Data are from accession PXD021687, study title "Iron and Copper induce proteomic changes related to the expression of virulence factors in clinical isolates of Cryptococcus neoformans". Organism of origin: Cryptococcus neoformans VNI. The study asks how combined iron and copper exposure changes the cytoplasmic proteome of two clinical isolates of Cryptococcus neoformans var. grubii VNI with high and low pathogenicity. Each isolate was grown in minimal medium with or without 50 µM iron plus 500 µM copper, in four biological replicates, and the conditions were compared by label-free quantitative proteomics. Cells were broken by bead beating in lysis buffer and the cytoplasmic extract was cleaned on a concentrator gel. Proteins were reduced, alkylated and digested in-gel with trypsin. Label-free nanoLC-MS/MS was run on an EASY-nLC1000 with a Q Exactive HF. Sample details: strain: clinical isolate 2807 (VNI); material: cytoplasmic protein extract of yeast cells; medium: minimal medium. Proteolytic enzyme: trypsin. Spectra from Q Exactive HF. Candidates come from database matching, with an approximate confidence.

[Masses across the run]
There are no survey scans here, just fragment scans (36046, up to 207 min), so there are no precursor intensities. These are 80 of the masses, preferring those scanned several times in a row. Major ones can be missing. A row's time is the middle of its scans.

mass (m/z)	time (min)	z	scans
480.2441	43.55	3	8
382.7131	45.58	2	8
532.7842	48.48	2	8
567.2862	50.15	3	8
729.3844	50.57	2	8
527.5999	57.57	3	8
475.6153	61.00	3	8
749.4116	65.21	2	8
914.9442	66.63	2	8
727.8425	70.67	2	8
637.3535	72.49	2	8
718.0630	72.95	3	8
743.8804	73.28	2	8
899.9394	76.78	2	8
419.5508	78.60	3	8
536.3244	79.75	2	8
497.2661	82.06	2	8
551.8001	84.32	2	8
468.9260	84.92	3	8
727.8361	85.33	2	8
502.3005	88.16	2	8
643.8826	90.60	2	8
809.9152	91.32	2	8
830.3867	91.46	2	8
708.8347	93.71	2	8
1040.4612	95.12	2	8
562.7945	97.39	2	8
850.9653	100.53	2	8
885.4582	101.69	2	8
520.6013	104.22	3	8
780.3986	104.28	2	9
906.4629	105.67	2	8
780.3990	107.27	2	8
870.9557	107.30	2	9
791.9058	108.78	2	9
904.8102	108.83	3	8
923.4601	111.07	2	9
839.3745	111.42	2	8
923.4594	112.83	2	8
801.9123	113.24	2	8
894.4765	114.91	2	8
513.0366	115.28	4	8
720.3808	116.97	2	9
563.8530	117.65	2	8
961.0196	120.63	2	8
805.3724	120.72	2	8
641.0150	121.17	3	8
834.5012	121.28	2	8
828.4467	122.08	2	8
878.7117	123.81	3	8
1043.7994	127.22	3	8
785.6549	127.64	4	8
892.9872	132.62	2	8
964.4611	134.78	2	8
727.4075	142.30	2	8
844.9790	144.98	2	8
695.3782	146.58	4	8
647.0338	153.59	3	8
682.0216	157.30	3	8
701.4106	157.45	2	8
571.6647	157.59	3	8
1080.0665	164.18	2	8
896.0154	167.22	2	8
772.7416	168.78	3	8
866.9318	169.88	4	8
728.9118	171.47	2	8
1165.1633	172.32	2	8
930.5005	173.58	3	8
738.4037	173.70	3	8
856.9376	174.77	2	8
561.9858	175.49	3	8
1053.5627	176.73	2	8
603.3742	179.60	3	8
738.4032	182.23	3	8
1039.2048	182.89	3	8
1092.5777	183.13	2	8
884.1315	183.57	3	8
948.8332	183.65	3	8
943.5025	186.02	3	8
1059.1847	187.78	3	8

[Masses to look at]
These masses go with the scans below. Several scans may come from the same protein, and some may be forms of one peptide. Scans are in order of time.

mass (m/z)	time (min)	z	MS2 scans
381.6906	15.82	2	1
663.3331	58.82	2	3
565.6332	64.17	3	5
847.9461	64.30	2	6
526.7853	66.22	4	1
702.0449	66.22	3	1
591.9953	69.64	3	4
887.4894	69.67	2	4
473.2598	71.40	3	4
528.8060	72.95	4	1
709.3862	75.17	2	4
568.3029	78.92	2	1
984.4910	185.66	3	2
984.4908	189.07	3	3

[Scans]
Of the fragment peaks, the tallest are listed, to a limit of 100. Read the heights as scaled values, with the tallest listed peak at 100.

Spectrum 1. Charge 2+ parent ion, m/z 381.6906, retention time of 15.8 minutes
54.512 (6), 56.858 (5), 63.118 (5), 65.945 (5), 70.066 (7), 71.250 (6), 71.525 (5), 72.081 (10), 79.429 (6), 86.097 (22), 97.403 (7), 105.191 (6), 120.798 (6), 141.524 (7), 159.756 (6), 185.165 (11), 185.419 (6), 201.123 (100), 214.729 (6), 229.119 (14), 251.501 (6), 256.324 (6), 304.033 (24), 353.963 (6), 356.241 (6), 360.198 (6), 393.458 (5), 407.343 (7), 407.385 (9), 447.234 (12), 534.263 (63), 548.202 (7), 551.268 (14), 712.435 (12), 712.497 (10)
Annotation:
y3 +NAR	360.198
y4 +S	447.234
y5 +S	534.263
b2 +DL	229.119
a2	201.123
imm L/I	86.097
Call: DLSSNAR
Probability correct: 0.90
Lower-ranked matches: -
Protein: Transcriptional coregulator SSA1 (SSA1, J9VZ70)

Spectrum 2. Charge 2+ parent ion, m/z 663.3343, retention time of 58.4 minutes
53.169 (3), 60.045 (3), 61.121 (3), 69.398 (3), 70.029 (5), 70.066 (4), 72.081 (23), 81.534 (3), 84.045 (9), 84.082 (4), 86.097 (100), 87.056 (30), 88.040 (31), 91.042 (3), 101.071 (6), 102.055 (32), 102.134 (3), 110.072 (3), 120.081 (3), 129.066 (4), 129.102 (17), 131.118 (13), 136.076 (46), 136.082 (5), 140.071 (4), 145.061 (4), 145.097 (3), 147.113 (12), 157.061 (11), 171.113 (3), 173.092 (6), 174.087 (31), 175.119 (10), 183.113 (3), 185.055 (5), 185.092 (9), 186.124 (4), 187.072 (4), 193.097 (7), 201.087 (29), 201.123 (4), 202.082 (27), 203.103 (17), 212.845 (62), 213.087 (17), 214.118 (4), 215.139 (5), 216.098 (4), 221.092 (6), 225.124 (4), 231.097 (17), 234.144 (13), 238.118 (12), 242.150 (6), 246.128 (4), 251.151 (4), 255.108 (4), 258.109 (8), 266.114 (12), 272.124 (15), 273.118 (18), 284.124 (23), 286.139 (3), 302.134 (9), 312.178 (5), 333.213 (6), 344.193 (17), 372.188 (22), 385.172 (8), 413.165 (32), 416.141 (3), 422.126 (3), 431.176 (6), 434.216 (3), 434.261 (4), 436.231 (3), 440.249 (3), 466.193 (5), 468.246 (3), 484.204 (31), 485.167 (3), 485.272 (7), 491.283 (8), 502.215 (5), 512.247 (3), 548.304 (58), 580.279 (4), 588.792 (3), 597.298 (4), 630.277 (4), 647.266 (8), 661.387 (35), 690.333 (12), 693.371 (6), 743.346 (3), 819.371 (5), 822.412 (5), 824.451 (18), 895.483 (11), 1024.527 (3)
Annotation:
y1 +K	147.113
y2 +S	234.144
y3 +V	333.213
y4 +T	434.261
y5 +G	491.283
y6 +G	548.304
y7 +L	661.387
y8 +Y	824.451
y9 +A	895.483
y10 +E	1024.527
b2 +ET	231.097
b3 +A	302.134
b4 +E	431.176
b5 +A	502.215
y1-18	129.102
b2-18	213.087
b3-18	284.124
b4-18	413.165
b5-18	484.204
b6-18	647.266
a1	102.055
a2	203.103
int. TA-28	145.097
int. LG	171.113
int. TA	173.092
int. TV-18	183.113
int. AE	201.087
int. TV	201.123
int. GGT	216.098
int. AEA	272.124
imm S	60.045
imm V	72.081
imm E-18	84.045
imm K-17	84.082
imm L/I	86.097
imm Y	136.076
Call: ETAEAYLGGTVSK
Probability correct: 0.99
Lower-ranked matches: -
Protein: Transcriptional coregulator SSA1 (SSA1, J9VZ70)

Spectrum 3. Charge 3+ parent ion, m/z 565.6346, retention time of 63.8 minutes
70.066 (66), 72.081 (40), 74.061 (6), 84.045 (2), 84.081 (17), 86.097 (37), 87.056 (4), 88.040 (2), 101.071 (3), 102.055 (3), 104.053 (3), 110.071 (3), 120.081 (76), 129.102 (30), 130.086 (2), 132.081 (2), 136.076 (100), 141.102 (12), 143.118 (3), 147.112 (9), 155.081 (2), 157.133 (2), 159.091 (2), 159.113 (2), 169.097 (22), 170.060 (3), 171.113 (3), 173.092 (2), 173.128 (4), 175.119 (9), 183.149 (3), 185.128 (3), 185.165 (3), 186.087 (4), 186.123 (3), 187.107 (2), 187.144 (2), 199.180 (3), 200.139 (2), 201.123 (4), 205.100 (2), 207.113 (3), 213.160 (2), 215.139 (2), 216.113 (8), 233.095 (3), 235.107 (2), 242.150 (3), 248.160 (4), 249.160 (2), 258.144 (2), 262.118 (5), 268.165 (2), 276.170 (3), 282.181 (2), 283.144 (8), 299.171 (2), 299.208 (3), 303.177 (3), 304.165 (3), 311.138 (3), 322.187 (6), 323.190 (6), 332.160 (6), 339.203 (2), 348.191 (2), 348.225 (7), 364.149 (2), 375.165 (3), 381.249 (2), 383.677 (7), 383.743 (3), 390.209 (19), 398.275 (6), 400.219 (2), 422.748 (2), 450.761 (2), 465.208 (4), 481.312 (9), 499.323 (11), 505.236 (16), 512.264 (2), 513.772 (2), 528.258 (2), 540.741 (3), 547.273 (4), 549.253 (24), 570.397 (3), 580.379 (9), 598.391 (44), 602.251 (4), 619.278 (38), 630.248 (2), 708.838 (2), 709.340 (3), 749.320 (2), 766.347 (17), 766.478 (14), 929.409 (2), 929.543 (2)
Annotation:
y1 +R	175.119
y2 +Q	303.177
y3 +S	390.209
y4 +D	505.236
y5 +N	619.278
y6 +F	766.347
y6^2	383.677
y7 +Y	929.409
y7^2	465.208
y9^2 +PA	549.253
b2 +KA	200.139
b3 +V	299.208
b4 +V	398.275
b5 +T	499.323
b6 +V	598.391
b7^2 +P	348.225
b8 +A	766.478
b8^2	383.743
b9 +Y	929.543
y5-17	602.251
y6-17	749.320
y6-17^2	375.165
y9-17^2	540.741
b3-17	282.181
b3-18^2	141.102
b4-17	381.249
b5-18	481.312
b6-18	580.379
a6	570.397
int. AV-28	143.118
int. PA	169.097
int. AV	171.113
int. VT-28	173.128
int. VT	201.123
int. AY-28	207.113
int. AY	235.107
int. FN	262.118
int. VPA	268.165
int. YF-28	283.144
int. YF	311.138
int. PAY	332.160
imm P	70.066
imm V	72.081
imm T	74.061
imm Q-17	84.045
imm K-17	84.081
imm N	87.056
imm D	88.040
imm Q	101.071
imm F	120.081
imm Y	136.076
Call: KAVVTVPAYFNDSQR
Probability correct: 0.99
Lower-ranked matches: -
Protein: Transcriptional coregulator SSA1 (SSA1, J9VZ70)

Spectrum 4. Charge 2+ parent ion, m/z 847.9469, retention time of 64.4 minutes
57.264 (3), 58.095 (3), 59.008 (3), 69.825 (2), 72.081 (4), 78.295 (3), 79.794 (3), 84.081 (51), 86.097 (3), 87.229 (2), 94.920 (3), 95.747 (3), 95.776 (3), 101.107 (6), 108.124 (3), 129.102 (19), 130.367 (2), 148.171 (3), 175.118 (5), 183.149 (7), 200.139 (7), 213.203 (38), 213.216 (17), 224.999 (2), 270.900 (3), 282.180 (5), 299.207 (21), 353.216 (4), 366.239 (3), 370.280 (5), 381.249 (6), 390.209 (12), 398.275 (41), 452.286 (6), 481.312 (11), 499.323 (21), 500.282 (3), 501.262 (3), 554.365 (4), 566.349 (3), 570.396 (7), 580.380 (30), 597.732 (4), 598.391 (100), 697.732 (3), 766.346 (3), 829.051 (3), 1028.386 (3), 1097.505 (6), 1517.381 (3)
The same neutral mass as scan 3, at another charge. Recurring here: scan 3's b2, b3, b4, b5, b6, y1, y3 and y6.
Annotation:
y1 +R	175.118
y3 +SQ	390.209
y6 +FND	766.346
y9 +PAY	1097.505
b2 +KA	200.139
b3 +V	299.207
b4 +V	398.275
b5 +T	499.323
b6 +V	598.391
b3-17	282.180
b4-17	381.249
b5-18	481.312
b6-18	580.380
a1	101.107
a4	370.280
a6	570.396
imm V	72.081
imm K-17	84.081
Call: KAVVTVPAYFNDSQR
Probability correct: 0.99
Lower-ranked matches: -
Protein: Transcriptional coregulator SSA1 (SSA1, J9VZ70)

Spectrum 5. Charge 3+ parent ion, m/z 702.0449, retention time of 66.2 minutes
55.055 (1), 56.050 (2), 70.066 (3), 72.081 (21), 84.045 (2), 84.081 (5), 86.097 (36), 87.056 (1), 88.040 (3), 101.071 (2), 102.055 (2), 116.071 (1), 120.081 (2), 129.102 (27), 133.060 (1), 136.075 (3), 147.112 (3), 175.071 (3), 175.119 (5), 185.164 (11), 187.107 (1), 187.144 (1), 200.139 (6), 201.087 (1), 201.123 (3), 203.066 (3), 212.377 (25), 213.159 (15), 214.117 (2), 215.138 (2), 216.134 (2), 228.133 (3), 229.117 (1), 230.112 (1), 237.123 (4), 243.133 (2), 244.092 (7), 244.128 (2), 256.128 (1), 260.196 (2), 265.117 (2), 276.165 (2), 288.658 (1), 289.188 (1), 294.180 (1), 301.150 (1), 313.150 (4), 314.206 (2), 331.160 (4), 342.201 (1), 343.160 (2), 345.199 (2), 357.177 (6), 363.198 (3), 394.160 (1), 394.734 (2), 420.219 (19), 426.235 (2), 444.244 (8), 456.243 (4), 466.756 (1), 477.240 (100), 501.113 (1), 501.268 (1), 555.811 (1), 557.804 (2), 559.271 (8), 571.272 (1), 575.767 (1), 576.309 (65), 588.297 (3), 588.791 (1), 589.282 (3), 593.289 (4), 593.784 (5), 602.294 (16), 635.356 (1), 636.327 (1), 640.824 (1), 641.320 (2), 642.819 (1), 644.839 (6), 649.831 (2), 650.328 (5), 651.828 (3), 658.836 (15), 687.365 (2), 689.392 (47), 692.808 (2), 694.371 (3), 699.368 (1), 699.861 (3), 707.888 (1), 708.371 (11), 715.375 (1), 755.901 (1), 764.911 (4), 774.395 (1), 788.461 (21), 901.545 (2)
Annotation:
y1 +R	175.119
y2 +T	276.165
y3 +S	363.198
y4 +G	420.219
y5 +G	477.240
y6 +V	576.309
y6^2	288.658
y7 +L	689.392
y7^2	345.199
y8 +V	788.461
y8^2	394.734
y9 +I	901.545
b2 +DS	203.066
b3 +K	331.160
b4 +I	444.244
b5 +D	559.271
b6 +K	687.365
b7 +S	774.395
b11^2	602.294
b12^2 +I	658.836
b13^2 +V	708.371
b14^2 +L	764.911
b3-18	313.150
b4-18	426.235
b11-18^2	593.289
b11-17^2	593.784
b12-18^2	649.831
b12-17^2	650.328
b13-18^2	699.368
b13-17^2	699.861
b14-18^2	755.901
a1	88.040
a2	175.071
int. IV-28	185.164
int. SV	187.107
int. ID-28	201.123
int. IV	213.159
int. VN	214.117
int. EI-28	215.138
int. SK	216.134
int. ID	229.117
int. EI	243.133
int. NE	244.092
int. DK	244.128
int. SVN	301.150
int. EIV	342.201
int. VNE	343.160
int. NEI	357.177
int. VNEI	456.243
imm V	72.081
imm E-18	84.045
imm K-17	84.081
imm L/I	86.097
imm N	87.056
imm E	102.055
Call: DSKIDKSSVNEIVLVGGSTR
Probability correct: 0.99
Lower-ranked matches: -
Protein: Transcriptional coregulator SSA1 (SSA1, J9VZ70)

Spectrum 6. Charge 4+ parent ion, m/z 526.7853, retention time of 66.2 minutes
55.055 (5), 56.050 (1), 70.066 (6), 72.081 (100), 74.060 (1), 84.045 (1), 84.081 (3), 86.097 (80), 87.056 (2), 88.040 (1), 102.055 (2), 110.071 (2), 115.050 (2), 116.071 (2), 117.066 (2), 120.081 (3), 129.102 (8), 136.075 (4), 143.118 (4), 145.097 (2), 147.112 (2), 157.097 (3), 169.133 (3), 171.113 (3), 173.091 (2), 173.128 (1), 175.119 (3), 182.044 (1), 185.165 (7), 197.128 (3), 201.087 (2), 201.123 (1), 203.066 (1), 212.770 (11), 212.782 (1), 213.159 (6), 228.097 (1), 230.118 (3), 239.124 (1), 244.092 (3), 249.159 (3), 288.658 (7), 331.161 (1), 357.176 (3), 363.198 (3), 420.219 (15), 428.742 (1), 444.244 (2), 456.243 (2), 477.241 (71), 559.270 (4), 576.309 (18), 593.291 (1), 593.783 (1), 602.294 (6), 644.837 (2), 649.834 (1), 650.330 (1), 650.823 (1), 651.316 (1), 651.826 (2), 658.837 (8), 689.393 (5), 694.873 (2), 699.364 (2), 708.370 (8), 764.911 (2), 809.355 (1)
The same neutral mass as scan 5, at another charge and at about the same time. Shared peaks include scan 5's b14^2, y1, y3, y4, y5, y6, y6^2 and y7.
Annotation:
y1 +R	175.119
y3 +ST	363.198
y4 +G	420.219
y5 +G	477.241
y5^2	239.124
y6 +V	576.309
y6^2	288.658
y7 +L	689.393
b2 +DS	203.066
b3 +K	331.161
b4 +I	444.244
b5 +D	559.270
b11^2	602.294
b12^2 +I	658.837
b13^2 +V	708.370
b14^2 +L	764.911
y5-18^2	230.118
b11-18^2	593.291
b11-17^2	593.783
b12-18^2	649.834
b12-17^2	650.330
b13-18^2	699.364
a1	88.040
int. GG	115.050
int. VG-28	129.102
int. VG	157.097
int. IV-28	185.165
int. IV	213.159
int. NE	244.092
int. NEI	357.176
int. VNEI	456.243
imm V	72.081
imm T	74.060
imm E-18	84.045
imm K-17	84.081
imm L/I	86.097
imm N	87.056
imm E	102.055
Call: DSKIDKSSVNEIVLVGGSTR
Probability correct: 0.99
Lower-ranked matches: -
Protein: Transcriptional coregulator SSA1 (SSA1, J9VZ70)

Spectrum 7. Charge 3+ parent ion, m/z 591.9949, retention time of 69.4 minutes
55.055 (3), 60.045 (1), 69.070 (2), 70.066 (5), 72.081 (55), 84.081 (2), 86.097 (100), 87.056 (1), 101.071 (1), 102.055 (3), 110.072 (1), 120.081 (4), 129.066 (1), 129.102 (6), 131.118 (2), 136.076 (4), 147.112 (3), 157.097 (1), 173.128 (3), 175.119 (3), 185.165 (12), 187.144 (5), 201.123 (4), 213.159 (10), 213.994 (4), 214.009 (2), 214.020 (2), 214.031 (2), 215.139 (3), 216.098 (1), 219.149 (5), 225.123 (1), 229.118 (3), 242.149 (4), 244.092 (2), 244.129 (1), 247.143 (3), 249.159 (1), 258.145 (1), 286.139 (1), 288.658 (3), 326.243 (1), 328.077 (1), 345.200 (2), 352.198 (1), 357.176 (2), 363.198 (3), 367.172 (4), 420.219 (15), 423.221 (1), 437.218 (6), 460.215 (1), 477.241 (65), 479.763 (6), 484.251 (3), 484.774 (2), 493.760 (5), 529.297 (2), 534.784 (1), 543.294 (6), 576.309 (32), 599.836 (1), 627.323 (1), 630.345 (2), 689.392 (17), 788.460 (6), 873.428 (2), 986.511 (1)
Relative to scan 6, this peptide measures about 330.15 Da lighter. Recurring here: scan 6's y1, y3, y4, y5, y6, y6^2 and y7. Shifted by that mass, divided by the ion's charge: that scan's b5 to 229.118 (b2 here), b11^2 to 437.218 (b8^2 here), b12^2 to 493.760 (b9^2 here), b13^2 to 543.294 (b10^2 here), b14^2 to 599.836 (b11^2 here).
Annotation:
y1 +R	175.119
y3 +ST	363.198
y4 +G	420.219
y5 +G	477.241
y6 +V	576.309
y6^2	288.658
y7 +L	689.392
y7^2	345.200
y8 +V	788.460
b2 +ID	229.118
b6	630.345
b8 +NE	873.428
b8^2	437.218
b9 +I	986.511
b9^2	493.760
b10^2 +V	543.294
b11^2 +L	599.836
y5-17	460.215
b10-17^2	534.784
a2	201.123
int. VG-28	129.102
int. VG	157.097
int. IV-28	185.165
int. IV	213.159
int. NE-28	216.098
int. NE	244.092
int. DK	244.129
int. IVL	326.243
int. NEI	357.176
imm S	60.045
imm V	72.081
imm K-17	84.081
imm L/I	86.097
imm N	87.056
imm E	102.055
Call: IDKSSVNEIVLVGGSTR
Probability correct: 0.99
Lower-ranked matches: -
Protein: Transcriptional coregulator SSA1 (SSA1, J9VZ70)

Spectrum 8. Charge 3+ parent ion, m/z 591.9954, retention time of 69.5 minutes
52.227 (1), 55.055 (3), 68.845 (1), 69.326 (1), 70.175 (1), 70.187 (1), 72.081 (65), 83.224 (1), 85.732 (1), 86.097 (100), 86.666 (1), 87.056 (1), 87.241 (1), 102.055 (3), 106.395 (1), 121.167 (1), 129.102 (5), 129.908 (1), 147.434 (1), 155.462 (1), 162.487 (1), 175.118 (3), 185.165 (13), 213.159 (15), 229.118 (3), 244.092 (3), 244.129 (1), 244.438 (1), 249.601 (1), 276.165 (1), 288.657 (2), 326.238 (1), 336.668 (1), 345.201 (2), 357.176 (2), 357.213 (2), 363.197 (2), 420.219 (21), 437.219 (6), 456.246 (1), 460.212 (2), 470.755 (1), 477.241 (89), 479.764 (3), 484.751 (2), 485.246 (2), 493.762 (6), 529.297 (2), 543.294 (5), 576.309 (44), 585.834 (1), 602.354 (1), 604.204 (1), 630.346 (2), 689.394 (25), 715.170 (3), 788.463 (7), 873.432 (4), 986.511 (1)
Same precursor as scan 7 and at about the same time. The peaks in common include that scan's y3, y4, y5, y6, y6^2, y7, y7^2 and y8.
Annotation:
y1 +R	175.118
y2 +T	276.165
y3 +S	363.197
y4 +G	420.219
y5 +G	477.241
y6 +V	576.309
y6^2	288.657
y7 +L	689.394
y7^2	345.201
y8 +V	788.463
b2 +ID	229.118
b3 +K	357.213
b6 +SSV	630.346
b8 +NE	873.432
b8^2	437.219
b9 +I	986.511
b9^2	493.762
b10^2 +V	543.294
y5-17	460.212
b9-18^2	484.751
b9-17^2	485.246
a6	602.354
int. IV-28	185.165
int. IV	213.159
int. NE	244.092
int. DK	244.129
int. NEI	357.176
int. VNEI	456.246
imm V	72.081
imm L/I	86.097
imm N	87.056
imm E	102.055
Call: IDKSSVNEIVLVGGSTR
Probability correct: 0.99
Lower-ranked matches: -
Protein: Transcriptional coregulator SSA1 (SSA1, J9VZ70)

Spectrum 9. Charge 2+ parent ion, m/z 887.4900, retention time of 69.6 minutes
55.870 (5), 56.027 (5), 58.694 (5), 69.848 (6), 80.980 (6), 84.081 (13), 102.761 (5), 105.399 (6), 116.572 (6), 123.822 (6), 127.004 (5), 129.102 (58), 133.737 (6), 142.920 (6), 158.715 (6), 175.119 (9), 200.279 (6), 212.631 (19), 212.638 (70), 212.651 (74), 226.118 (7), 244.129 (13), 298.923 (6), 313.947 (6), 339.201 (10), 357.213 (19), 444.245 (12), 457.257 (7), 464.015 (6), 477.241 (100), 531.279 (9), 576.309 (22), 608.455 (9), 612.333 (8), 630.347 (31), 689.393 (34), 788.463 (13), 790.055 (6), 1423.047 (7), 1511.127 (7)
Same neutral mass as scan 8, in a different charge state and at about the same time. Shared peaks include scan 8's b3, b6, y1, y5, y6, y7 and y8.
Annotation:
y1 +R	175.119
y5	477.241
y6 +V	576.309
y7 +L	689.393
y8 +V	788.463
b3 +IDK	357.213
b4 +S	444.245
b5 +S	531.279
b6 +V	630.347
b3-18	339.201
b6-18	612.333
int. DK	244.129
imm K-17	84.081
Call: IDKSSVNEIVLVGGSTR
Probability correct: 0.99
Lower-ranked matches: -
Protein: Transcriptional coregulator SSA1 (SSA1, J9VZ70)

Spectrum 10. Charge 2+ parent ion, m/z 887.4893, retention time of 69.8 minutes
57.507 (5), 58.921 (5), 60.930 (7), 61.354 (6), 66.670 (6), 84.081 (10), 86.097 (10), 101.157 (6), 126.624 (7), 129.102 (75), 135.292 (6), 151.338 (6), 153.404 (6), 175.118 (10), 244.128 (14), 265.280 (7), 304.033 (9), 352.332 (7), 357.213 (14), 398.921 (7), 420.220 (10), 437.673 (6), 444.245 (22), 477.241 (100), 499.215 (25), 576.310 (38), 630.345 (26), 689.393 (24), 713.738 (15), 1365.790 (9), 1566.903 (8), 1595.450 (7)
Same neutral mass as scan 8, at another charge and at about the same time. Recurring here: scan 8's b3, b6, y1, y4, y5, y6 and y7.
Annotation:
y1 +R	175.118
y4 +GST	420.220
y5 +G	477.241
y6 +V	576.310
y7 +L	689.393
b3 +IDK	357.213
b4 +S	444.245
b6 +SV	630.345
int. DK	244.128
imm K-17	84.081
imm L/I	86.097
Call: IDKSSVNEIVLVGGSTR
Probability correct: 0.99
Lower-ranked matches: -
Protein: Transcriptional coregulator SSA1 (SSA1, J9VZ70)

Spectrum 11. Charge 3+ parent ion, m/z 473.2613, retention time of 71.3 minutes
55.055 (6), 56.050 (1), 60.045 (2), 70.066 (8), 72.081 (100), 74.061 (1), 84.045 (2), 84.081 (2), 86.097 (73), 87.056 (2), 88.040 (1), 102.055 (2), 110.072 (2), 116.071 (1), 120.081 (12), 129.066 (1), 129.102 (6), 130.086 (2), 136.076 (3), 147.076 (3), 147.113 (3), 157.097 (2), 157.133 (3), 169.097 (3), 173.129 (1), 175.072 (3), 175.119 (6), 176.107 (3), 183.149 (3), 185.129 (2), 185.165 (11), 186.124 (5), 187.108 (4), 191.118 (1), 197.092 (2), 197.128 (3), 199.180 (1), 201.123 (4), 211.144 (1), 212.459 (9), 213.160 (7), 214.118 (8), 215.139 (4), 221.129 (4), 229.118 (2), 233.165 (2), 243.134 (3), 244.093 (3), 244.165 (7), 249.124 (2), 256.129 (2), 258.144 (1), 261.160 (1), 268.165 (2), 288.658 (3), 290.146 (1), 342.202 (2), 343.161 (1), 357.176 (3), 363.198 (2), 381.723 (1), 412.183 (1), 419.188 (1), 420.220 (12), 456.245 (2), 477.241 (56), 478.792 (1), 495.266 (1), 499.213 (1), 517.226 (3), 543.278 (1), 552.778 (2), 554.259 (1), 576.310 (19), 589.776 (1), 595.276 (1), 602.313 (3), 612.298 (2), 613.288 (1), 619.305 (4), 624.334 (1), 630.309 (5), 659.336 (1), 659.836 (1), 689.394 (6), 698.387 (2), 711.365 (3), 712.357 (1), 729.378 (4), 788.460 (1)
Against scan 7, the neutral mass is about 356.20 Da lighter. Recurring here: scan 7's y1, y3, y4, y5, y6, y6^2, y7 and y8. Shifted by that mass: that scan's b8 to 517.226 (b5 here), b9 to 630.309 (b6 here).
Annotation:
y1 +R	175.119
y3 +ST	363.198
y4 +G	420.220
y5 +G	477.241
y6 +V	576.310
y6^2	288.658
y7 +L	689.394
y8 +V	788.460
b2 +SS	175.072
b5 +VNE	517.226
b6 +I	630.309
b7 +V	729.378
b3-18	256.129
b5-18	499.213
b6-18	612.298
b6-17	613.288
b7-18	711.365
b7-17	712.357
a1	60.045
a2	147.076
a6	602.313
int. VG-28	129.102
int. VG	157.097
int. SV-18	169.097
int. IV-28	185.165
int. VN-28	186.124
int. SV	187.108
int. IV	213.160
int. VN	214.118
int. EI-28	215.139
int. EI	243.134
int. NE	244.093
int. EIV	342.202
int. VNE	343.161
int. NEI	357.176
int. VNEI	456.245
imm V	72.081
imm T	74.061
imm E-18	84.045
imm L/I	86.097
imm N	87.056
imm E	102.055
Call: SSVNEIVLVGGSTR
Probability correct: 0.99
Lower-ranked matches: -
Protein: Transcriptional coregulator SSA1 (SSA1, J9VZ70)

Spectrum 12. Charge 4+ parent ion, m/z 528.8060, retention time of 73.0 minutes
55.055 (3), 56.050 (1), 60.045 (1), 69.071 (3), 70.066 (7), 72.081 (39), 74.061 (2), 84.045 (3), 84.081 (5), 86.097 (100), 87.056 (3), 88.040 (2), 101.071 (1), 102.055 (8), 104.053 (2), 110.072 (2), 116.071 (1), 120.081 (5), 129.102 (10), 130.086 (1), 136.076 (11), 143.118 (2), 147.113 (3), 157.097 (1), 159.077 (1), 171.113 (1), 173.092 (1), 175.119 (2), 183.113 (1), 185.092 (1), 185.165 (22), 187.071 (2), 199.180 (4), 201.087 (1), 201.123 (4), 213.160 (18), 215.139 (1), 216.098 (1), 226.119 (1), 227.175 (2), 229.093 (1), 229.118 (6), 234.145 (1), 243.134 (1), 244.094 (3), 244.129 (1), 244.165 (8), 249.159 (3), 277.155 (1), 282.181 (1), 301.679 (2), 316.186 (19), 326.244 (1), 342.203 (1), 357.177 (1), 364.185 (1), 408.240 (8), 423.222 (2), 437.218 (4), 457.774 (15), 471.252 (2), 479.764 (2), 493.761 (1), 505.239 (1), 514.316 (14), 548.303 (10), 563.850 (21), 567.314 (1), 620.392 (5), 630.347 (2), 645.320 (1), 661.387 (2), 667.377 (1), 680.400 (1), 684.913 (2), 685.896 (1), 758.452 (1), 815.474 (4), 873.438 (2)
Compared with scan 8, this peptide measures about 338.23 Da heavier. Shared peaks include that scan's b2, b6, b8, b8^2 and b9^2. Shifted by that mass, divided by the ion's charge: that scan's y4 to 758.452 (y7 here), y5 to 815.474 (y8 here), y6^2 to 457.774 (y9^2 here), y7^2 to 514.316 (y10^2 here).
Annotation:
y1 +K	147.113
y1^2	74.061
y2 +P	244.165
y7	758.452
y8 +G	815.474
y8^2	408.240
y9^2 +V	457.774
y10^2 +L	514.316
y11^2 +V	563.850
y12^2 +I	620.392
y13^2 +E	684.913
b2 +ID	229.118
b6	630.347
b8 +NE	873.438
b8^2	437.218
b9^2 +I	493.761
y1-18	129.102
y1-17	130.086
b7-17^2	364.185
a2	201.123
int. VG	157.097
int. IV-28	185.165
int. IV	213.160
int. EI-28	215.139
int. NE-28	216.098
int. EI	243.134
int. NE	244.094
int. DK	244.129
int. IVL	326.244
int. EIV	342.203
int. NEI	357.177
imm S	60.045
imm P	70.066
imm V	72.081
imm E-18	84.045
imm K-17	84.081
imm L/I	86.097
imm N	87.056
imm D	88.040
imm E	102.055
Call: IDKSSVNEIVLVGGSTRIPK
Probability correct: 0.99
Lower-ranked matches: -
Protein: Transcriptional coregulator SSA1 (SSA1, J9VZ70)

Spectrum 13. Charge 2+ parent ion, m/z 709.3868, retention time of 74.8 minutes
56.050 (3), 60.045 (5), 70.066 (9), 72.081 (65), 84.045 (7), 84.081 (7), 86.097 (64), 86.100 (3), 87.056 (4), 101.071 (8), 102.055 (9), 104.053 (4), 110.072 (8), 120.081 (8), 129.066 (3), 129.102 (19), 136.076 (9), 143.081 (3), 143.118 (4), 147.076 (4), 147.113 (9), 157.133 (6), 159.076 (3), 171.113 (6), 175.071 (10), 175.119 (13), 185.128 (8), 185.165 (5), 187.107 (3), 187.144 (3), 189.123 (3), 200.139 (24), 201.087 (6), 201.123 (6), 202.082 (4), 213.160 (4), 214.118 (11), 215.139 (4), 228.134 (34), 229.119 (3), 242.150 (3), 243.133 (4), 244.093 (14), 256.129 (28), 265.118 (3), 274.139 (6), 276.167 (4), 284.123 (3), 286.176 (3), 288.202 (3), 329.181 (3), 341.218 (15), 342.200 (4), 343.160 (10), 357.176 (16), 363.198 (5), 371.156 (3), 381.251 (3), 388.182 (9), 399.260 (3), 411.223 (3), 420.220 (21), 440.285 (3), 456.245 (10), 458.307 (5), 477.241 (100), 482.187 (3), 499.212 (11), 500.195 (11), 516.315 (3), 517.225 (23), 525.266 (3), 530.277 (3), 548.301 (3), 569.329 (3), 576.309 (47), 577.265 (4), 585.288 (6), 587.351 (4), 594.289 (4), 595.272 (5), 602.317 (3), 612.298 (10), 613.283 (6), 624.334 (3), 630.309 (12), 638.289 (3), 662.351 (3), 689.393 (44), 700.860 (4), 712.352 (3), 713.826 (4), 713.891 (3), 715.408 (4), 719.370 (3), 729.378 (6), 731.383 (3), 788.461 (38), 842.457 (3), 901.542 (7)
The same neutral mass as scan 11, at another charge, but 4 min later. The peaks in common include scan 11's b7, y1, y3, y4, y5, y6, y7 and y8.
Annotation:
y1 +R	175.119
y2 +T	276.167
y3 +S	363.198
y4 +G	420.220
y5 +G	477.241
y6 +V	576.309
y7 +L	689.393
y8 +V	788.461
y9 +I	901.542
b2 +SS	175.071
b3 +V	274.139
b4 +N	388.182
b5 +E	517.225
b6 +I	630.309
b7 +V	729.378
b8 +L	842.457
b3-18	256.129
b4-17	371.156
b5-18	499.212
b5-17	500.195
b6-18	612.298
b6-17	613.283
b7-17	712.352
a1	60.045
a2	147.076
a6	602.317
int. IV-28	185.165
int. SV	187.107
int. GGS	202.082
int. IV	213.160
int. VN	214.118
int. EI-28	215.139
int. EI	243.133
int. NE	244.093
int. EIV	342.200
int. VNE	343.160
int. NEI	357.176
int. VNEI	456.245
imm V	72.081
imm E-18	84.045
imm L/I	86.097
imm N	87.056
imm E	102.055
Call: SSVNEIVLVGGSTR
Probability correct: 0.99
Lower-ranked matches: -
Protein: Transcriptional coregulator SSA1 (SSA1, J9VZ70)

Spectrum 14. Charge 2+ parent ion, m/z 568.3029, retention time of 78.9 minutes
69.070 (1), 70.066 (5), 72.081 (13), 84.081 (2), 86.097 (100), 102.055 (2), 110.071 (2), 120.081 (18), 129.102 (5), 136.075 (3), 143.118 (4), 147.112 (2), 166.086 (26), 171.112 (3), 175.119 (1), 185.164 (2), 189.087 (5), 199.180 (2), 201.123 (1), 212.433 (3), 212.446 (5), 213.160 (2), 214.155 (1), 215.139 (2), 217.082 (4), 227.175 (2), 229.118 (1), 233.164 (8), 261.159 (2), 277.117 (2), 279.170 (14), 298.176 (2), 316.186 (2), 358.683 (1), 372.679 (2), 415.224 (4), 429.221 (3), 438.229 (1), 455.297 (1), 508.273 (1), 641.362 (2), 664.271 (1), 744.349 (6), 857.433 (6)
Annotation:
y1 +F	166.086
y2 +I	279.170
b2 +SE	217.082
b7	744.349
b7^2	372.679
b8 +L	857.433
b8^2	429.221
y2-18	261.159
a2	189.087
int. VL-28	185.164
int. LI-28	199.180
int. VL	213.160
int. LI	227.175
int. KNVL	455.297
imm V	72.081
imm K-17	84.081
imm L/I	86.097
imm E	102.055
imm F	120.081
Call: SEGEKNVLIF
Probability correct: 0.45
Lower-ranked matches: -
Protein: Transcriptional coregulator SSA1 (SSA1, J9VZ70), if the peptide is right

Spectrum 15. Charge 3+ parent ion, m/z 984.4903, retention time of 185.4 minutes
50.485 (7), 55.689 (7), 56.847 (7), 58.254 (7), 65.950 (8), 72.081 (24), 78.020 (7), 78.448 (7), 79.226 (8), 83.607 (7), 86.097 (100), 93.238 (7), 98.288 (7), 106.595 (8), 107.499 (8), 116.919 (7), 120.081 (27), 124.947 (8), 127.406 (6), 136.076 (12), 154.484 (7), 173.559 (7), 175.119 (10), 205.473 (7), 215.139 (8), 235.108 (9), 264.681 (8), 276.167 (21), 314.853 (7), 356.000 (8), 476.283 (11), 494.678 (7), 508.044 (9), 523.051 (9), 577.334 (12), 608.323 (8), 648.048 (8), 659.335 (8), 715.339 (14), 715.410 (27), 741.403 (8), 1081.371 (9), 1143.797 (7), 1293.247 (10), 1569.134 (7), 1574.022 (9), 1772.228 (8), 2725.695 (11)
Annotation:
y1 +R	175.119
y2 +T	276.167
y4 +SI	476.283
y5 +T	577.334
b2 +TL	215.139
b7	659.335
imm L/I	86.097
imm F	120.081
imm Y	136.076
Call: TLSSAAQTSIEIDSLFDGIDFYTSITR
Probability correct: 0.60
Lower-ranked matches: -
Protein: Transcriptional coregulator SSA1 (SSA1, J9VZ70), if the peptide is right

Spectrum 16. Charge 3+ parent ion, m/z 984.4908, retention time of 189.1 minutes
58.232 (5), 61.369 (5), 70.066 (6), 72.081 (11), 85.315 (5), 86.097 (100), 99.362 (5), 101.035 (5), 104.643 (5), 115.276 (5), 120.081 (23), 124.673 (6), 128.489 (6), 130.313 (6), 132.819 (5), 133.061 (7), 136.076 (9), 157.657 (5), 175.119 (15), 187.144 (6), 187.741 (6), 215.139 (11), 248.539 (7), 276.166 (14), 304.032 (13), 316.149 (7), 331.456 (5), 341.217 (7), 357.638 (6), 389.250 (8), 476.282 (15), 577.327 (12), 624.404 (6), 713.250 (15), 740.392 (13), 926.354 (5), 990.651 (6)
Annotation:
y1 +R	175.119
y2 +T	276.166
y3 +I	389.250
y4 +S	476.282
y5 +T	577.327
y6 +Y	740.392
b2 +TL	215.139
a2	187.144
int. IDS	316.149
imm L/I	86.097
imm F	120.081
imm Y	136.076
Call: TLSSAAQTSIEIDSLFDGIDFYTSITR
Probability correct: 0.90
Lower-ranked matches: -
Protein: Transcriptional coregulator SSA1 (SSA1, J9VZ70)

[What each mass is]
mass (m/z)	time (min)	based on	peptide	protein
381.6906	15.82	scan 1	DLSSNAR	SSA1
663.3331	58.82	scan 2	ETAEAYLGGTVSK	SSA1
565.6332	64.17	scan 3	KAVVTVPAYFNDSQR	SSA1
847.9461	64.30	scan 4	KAVVTVPAYFNDSQR	SSA1
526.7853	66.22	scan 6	DSKIDKSSVNEIVLVGGSTR	SSA1
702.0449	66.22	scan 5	DSKIDKSSVNEIVLVGGSTR	SSA1
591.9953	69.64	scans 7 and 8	IDKSSVNEIVLVGGSTR	SSA1
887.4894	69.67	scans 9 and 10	IDKSSVNEIVLVGGSTR	SSA1
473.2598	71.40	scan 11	SSVNEIVLVGGSTR	SSA1
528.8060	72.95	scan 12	IDKSSVNEIVLVGGSTRIPK	SSA1
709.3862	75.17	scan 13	SSVNEIVLVGGSTR	SSA1
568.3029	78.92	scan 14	SEGEKNVLIF (only a guess)	SSA1, if the peptide is right
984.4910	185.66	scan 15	TLSSAAQTSIEIDSLFDGIDFYTSITR (uncertain)	SSA1, if the peptide is right
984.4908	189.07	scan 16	TLSSAAQTSIEIDSLFDGIDFYTSITR	SSA1

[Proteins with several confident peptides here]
- Scans 1, 2, 3, 4, 5, 6, 7, 8, 9, 10, 11, 12, 13 and 16: 8 peptides of Transcriptional coregulator SSA1 (SSA1, J9VZ70). These scans cover residues 127-153, 250-256, 271-297 and 321-343 of its 643 residues. Scans 14 and 15 may belong here too.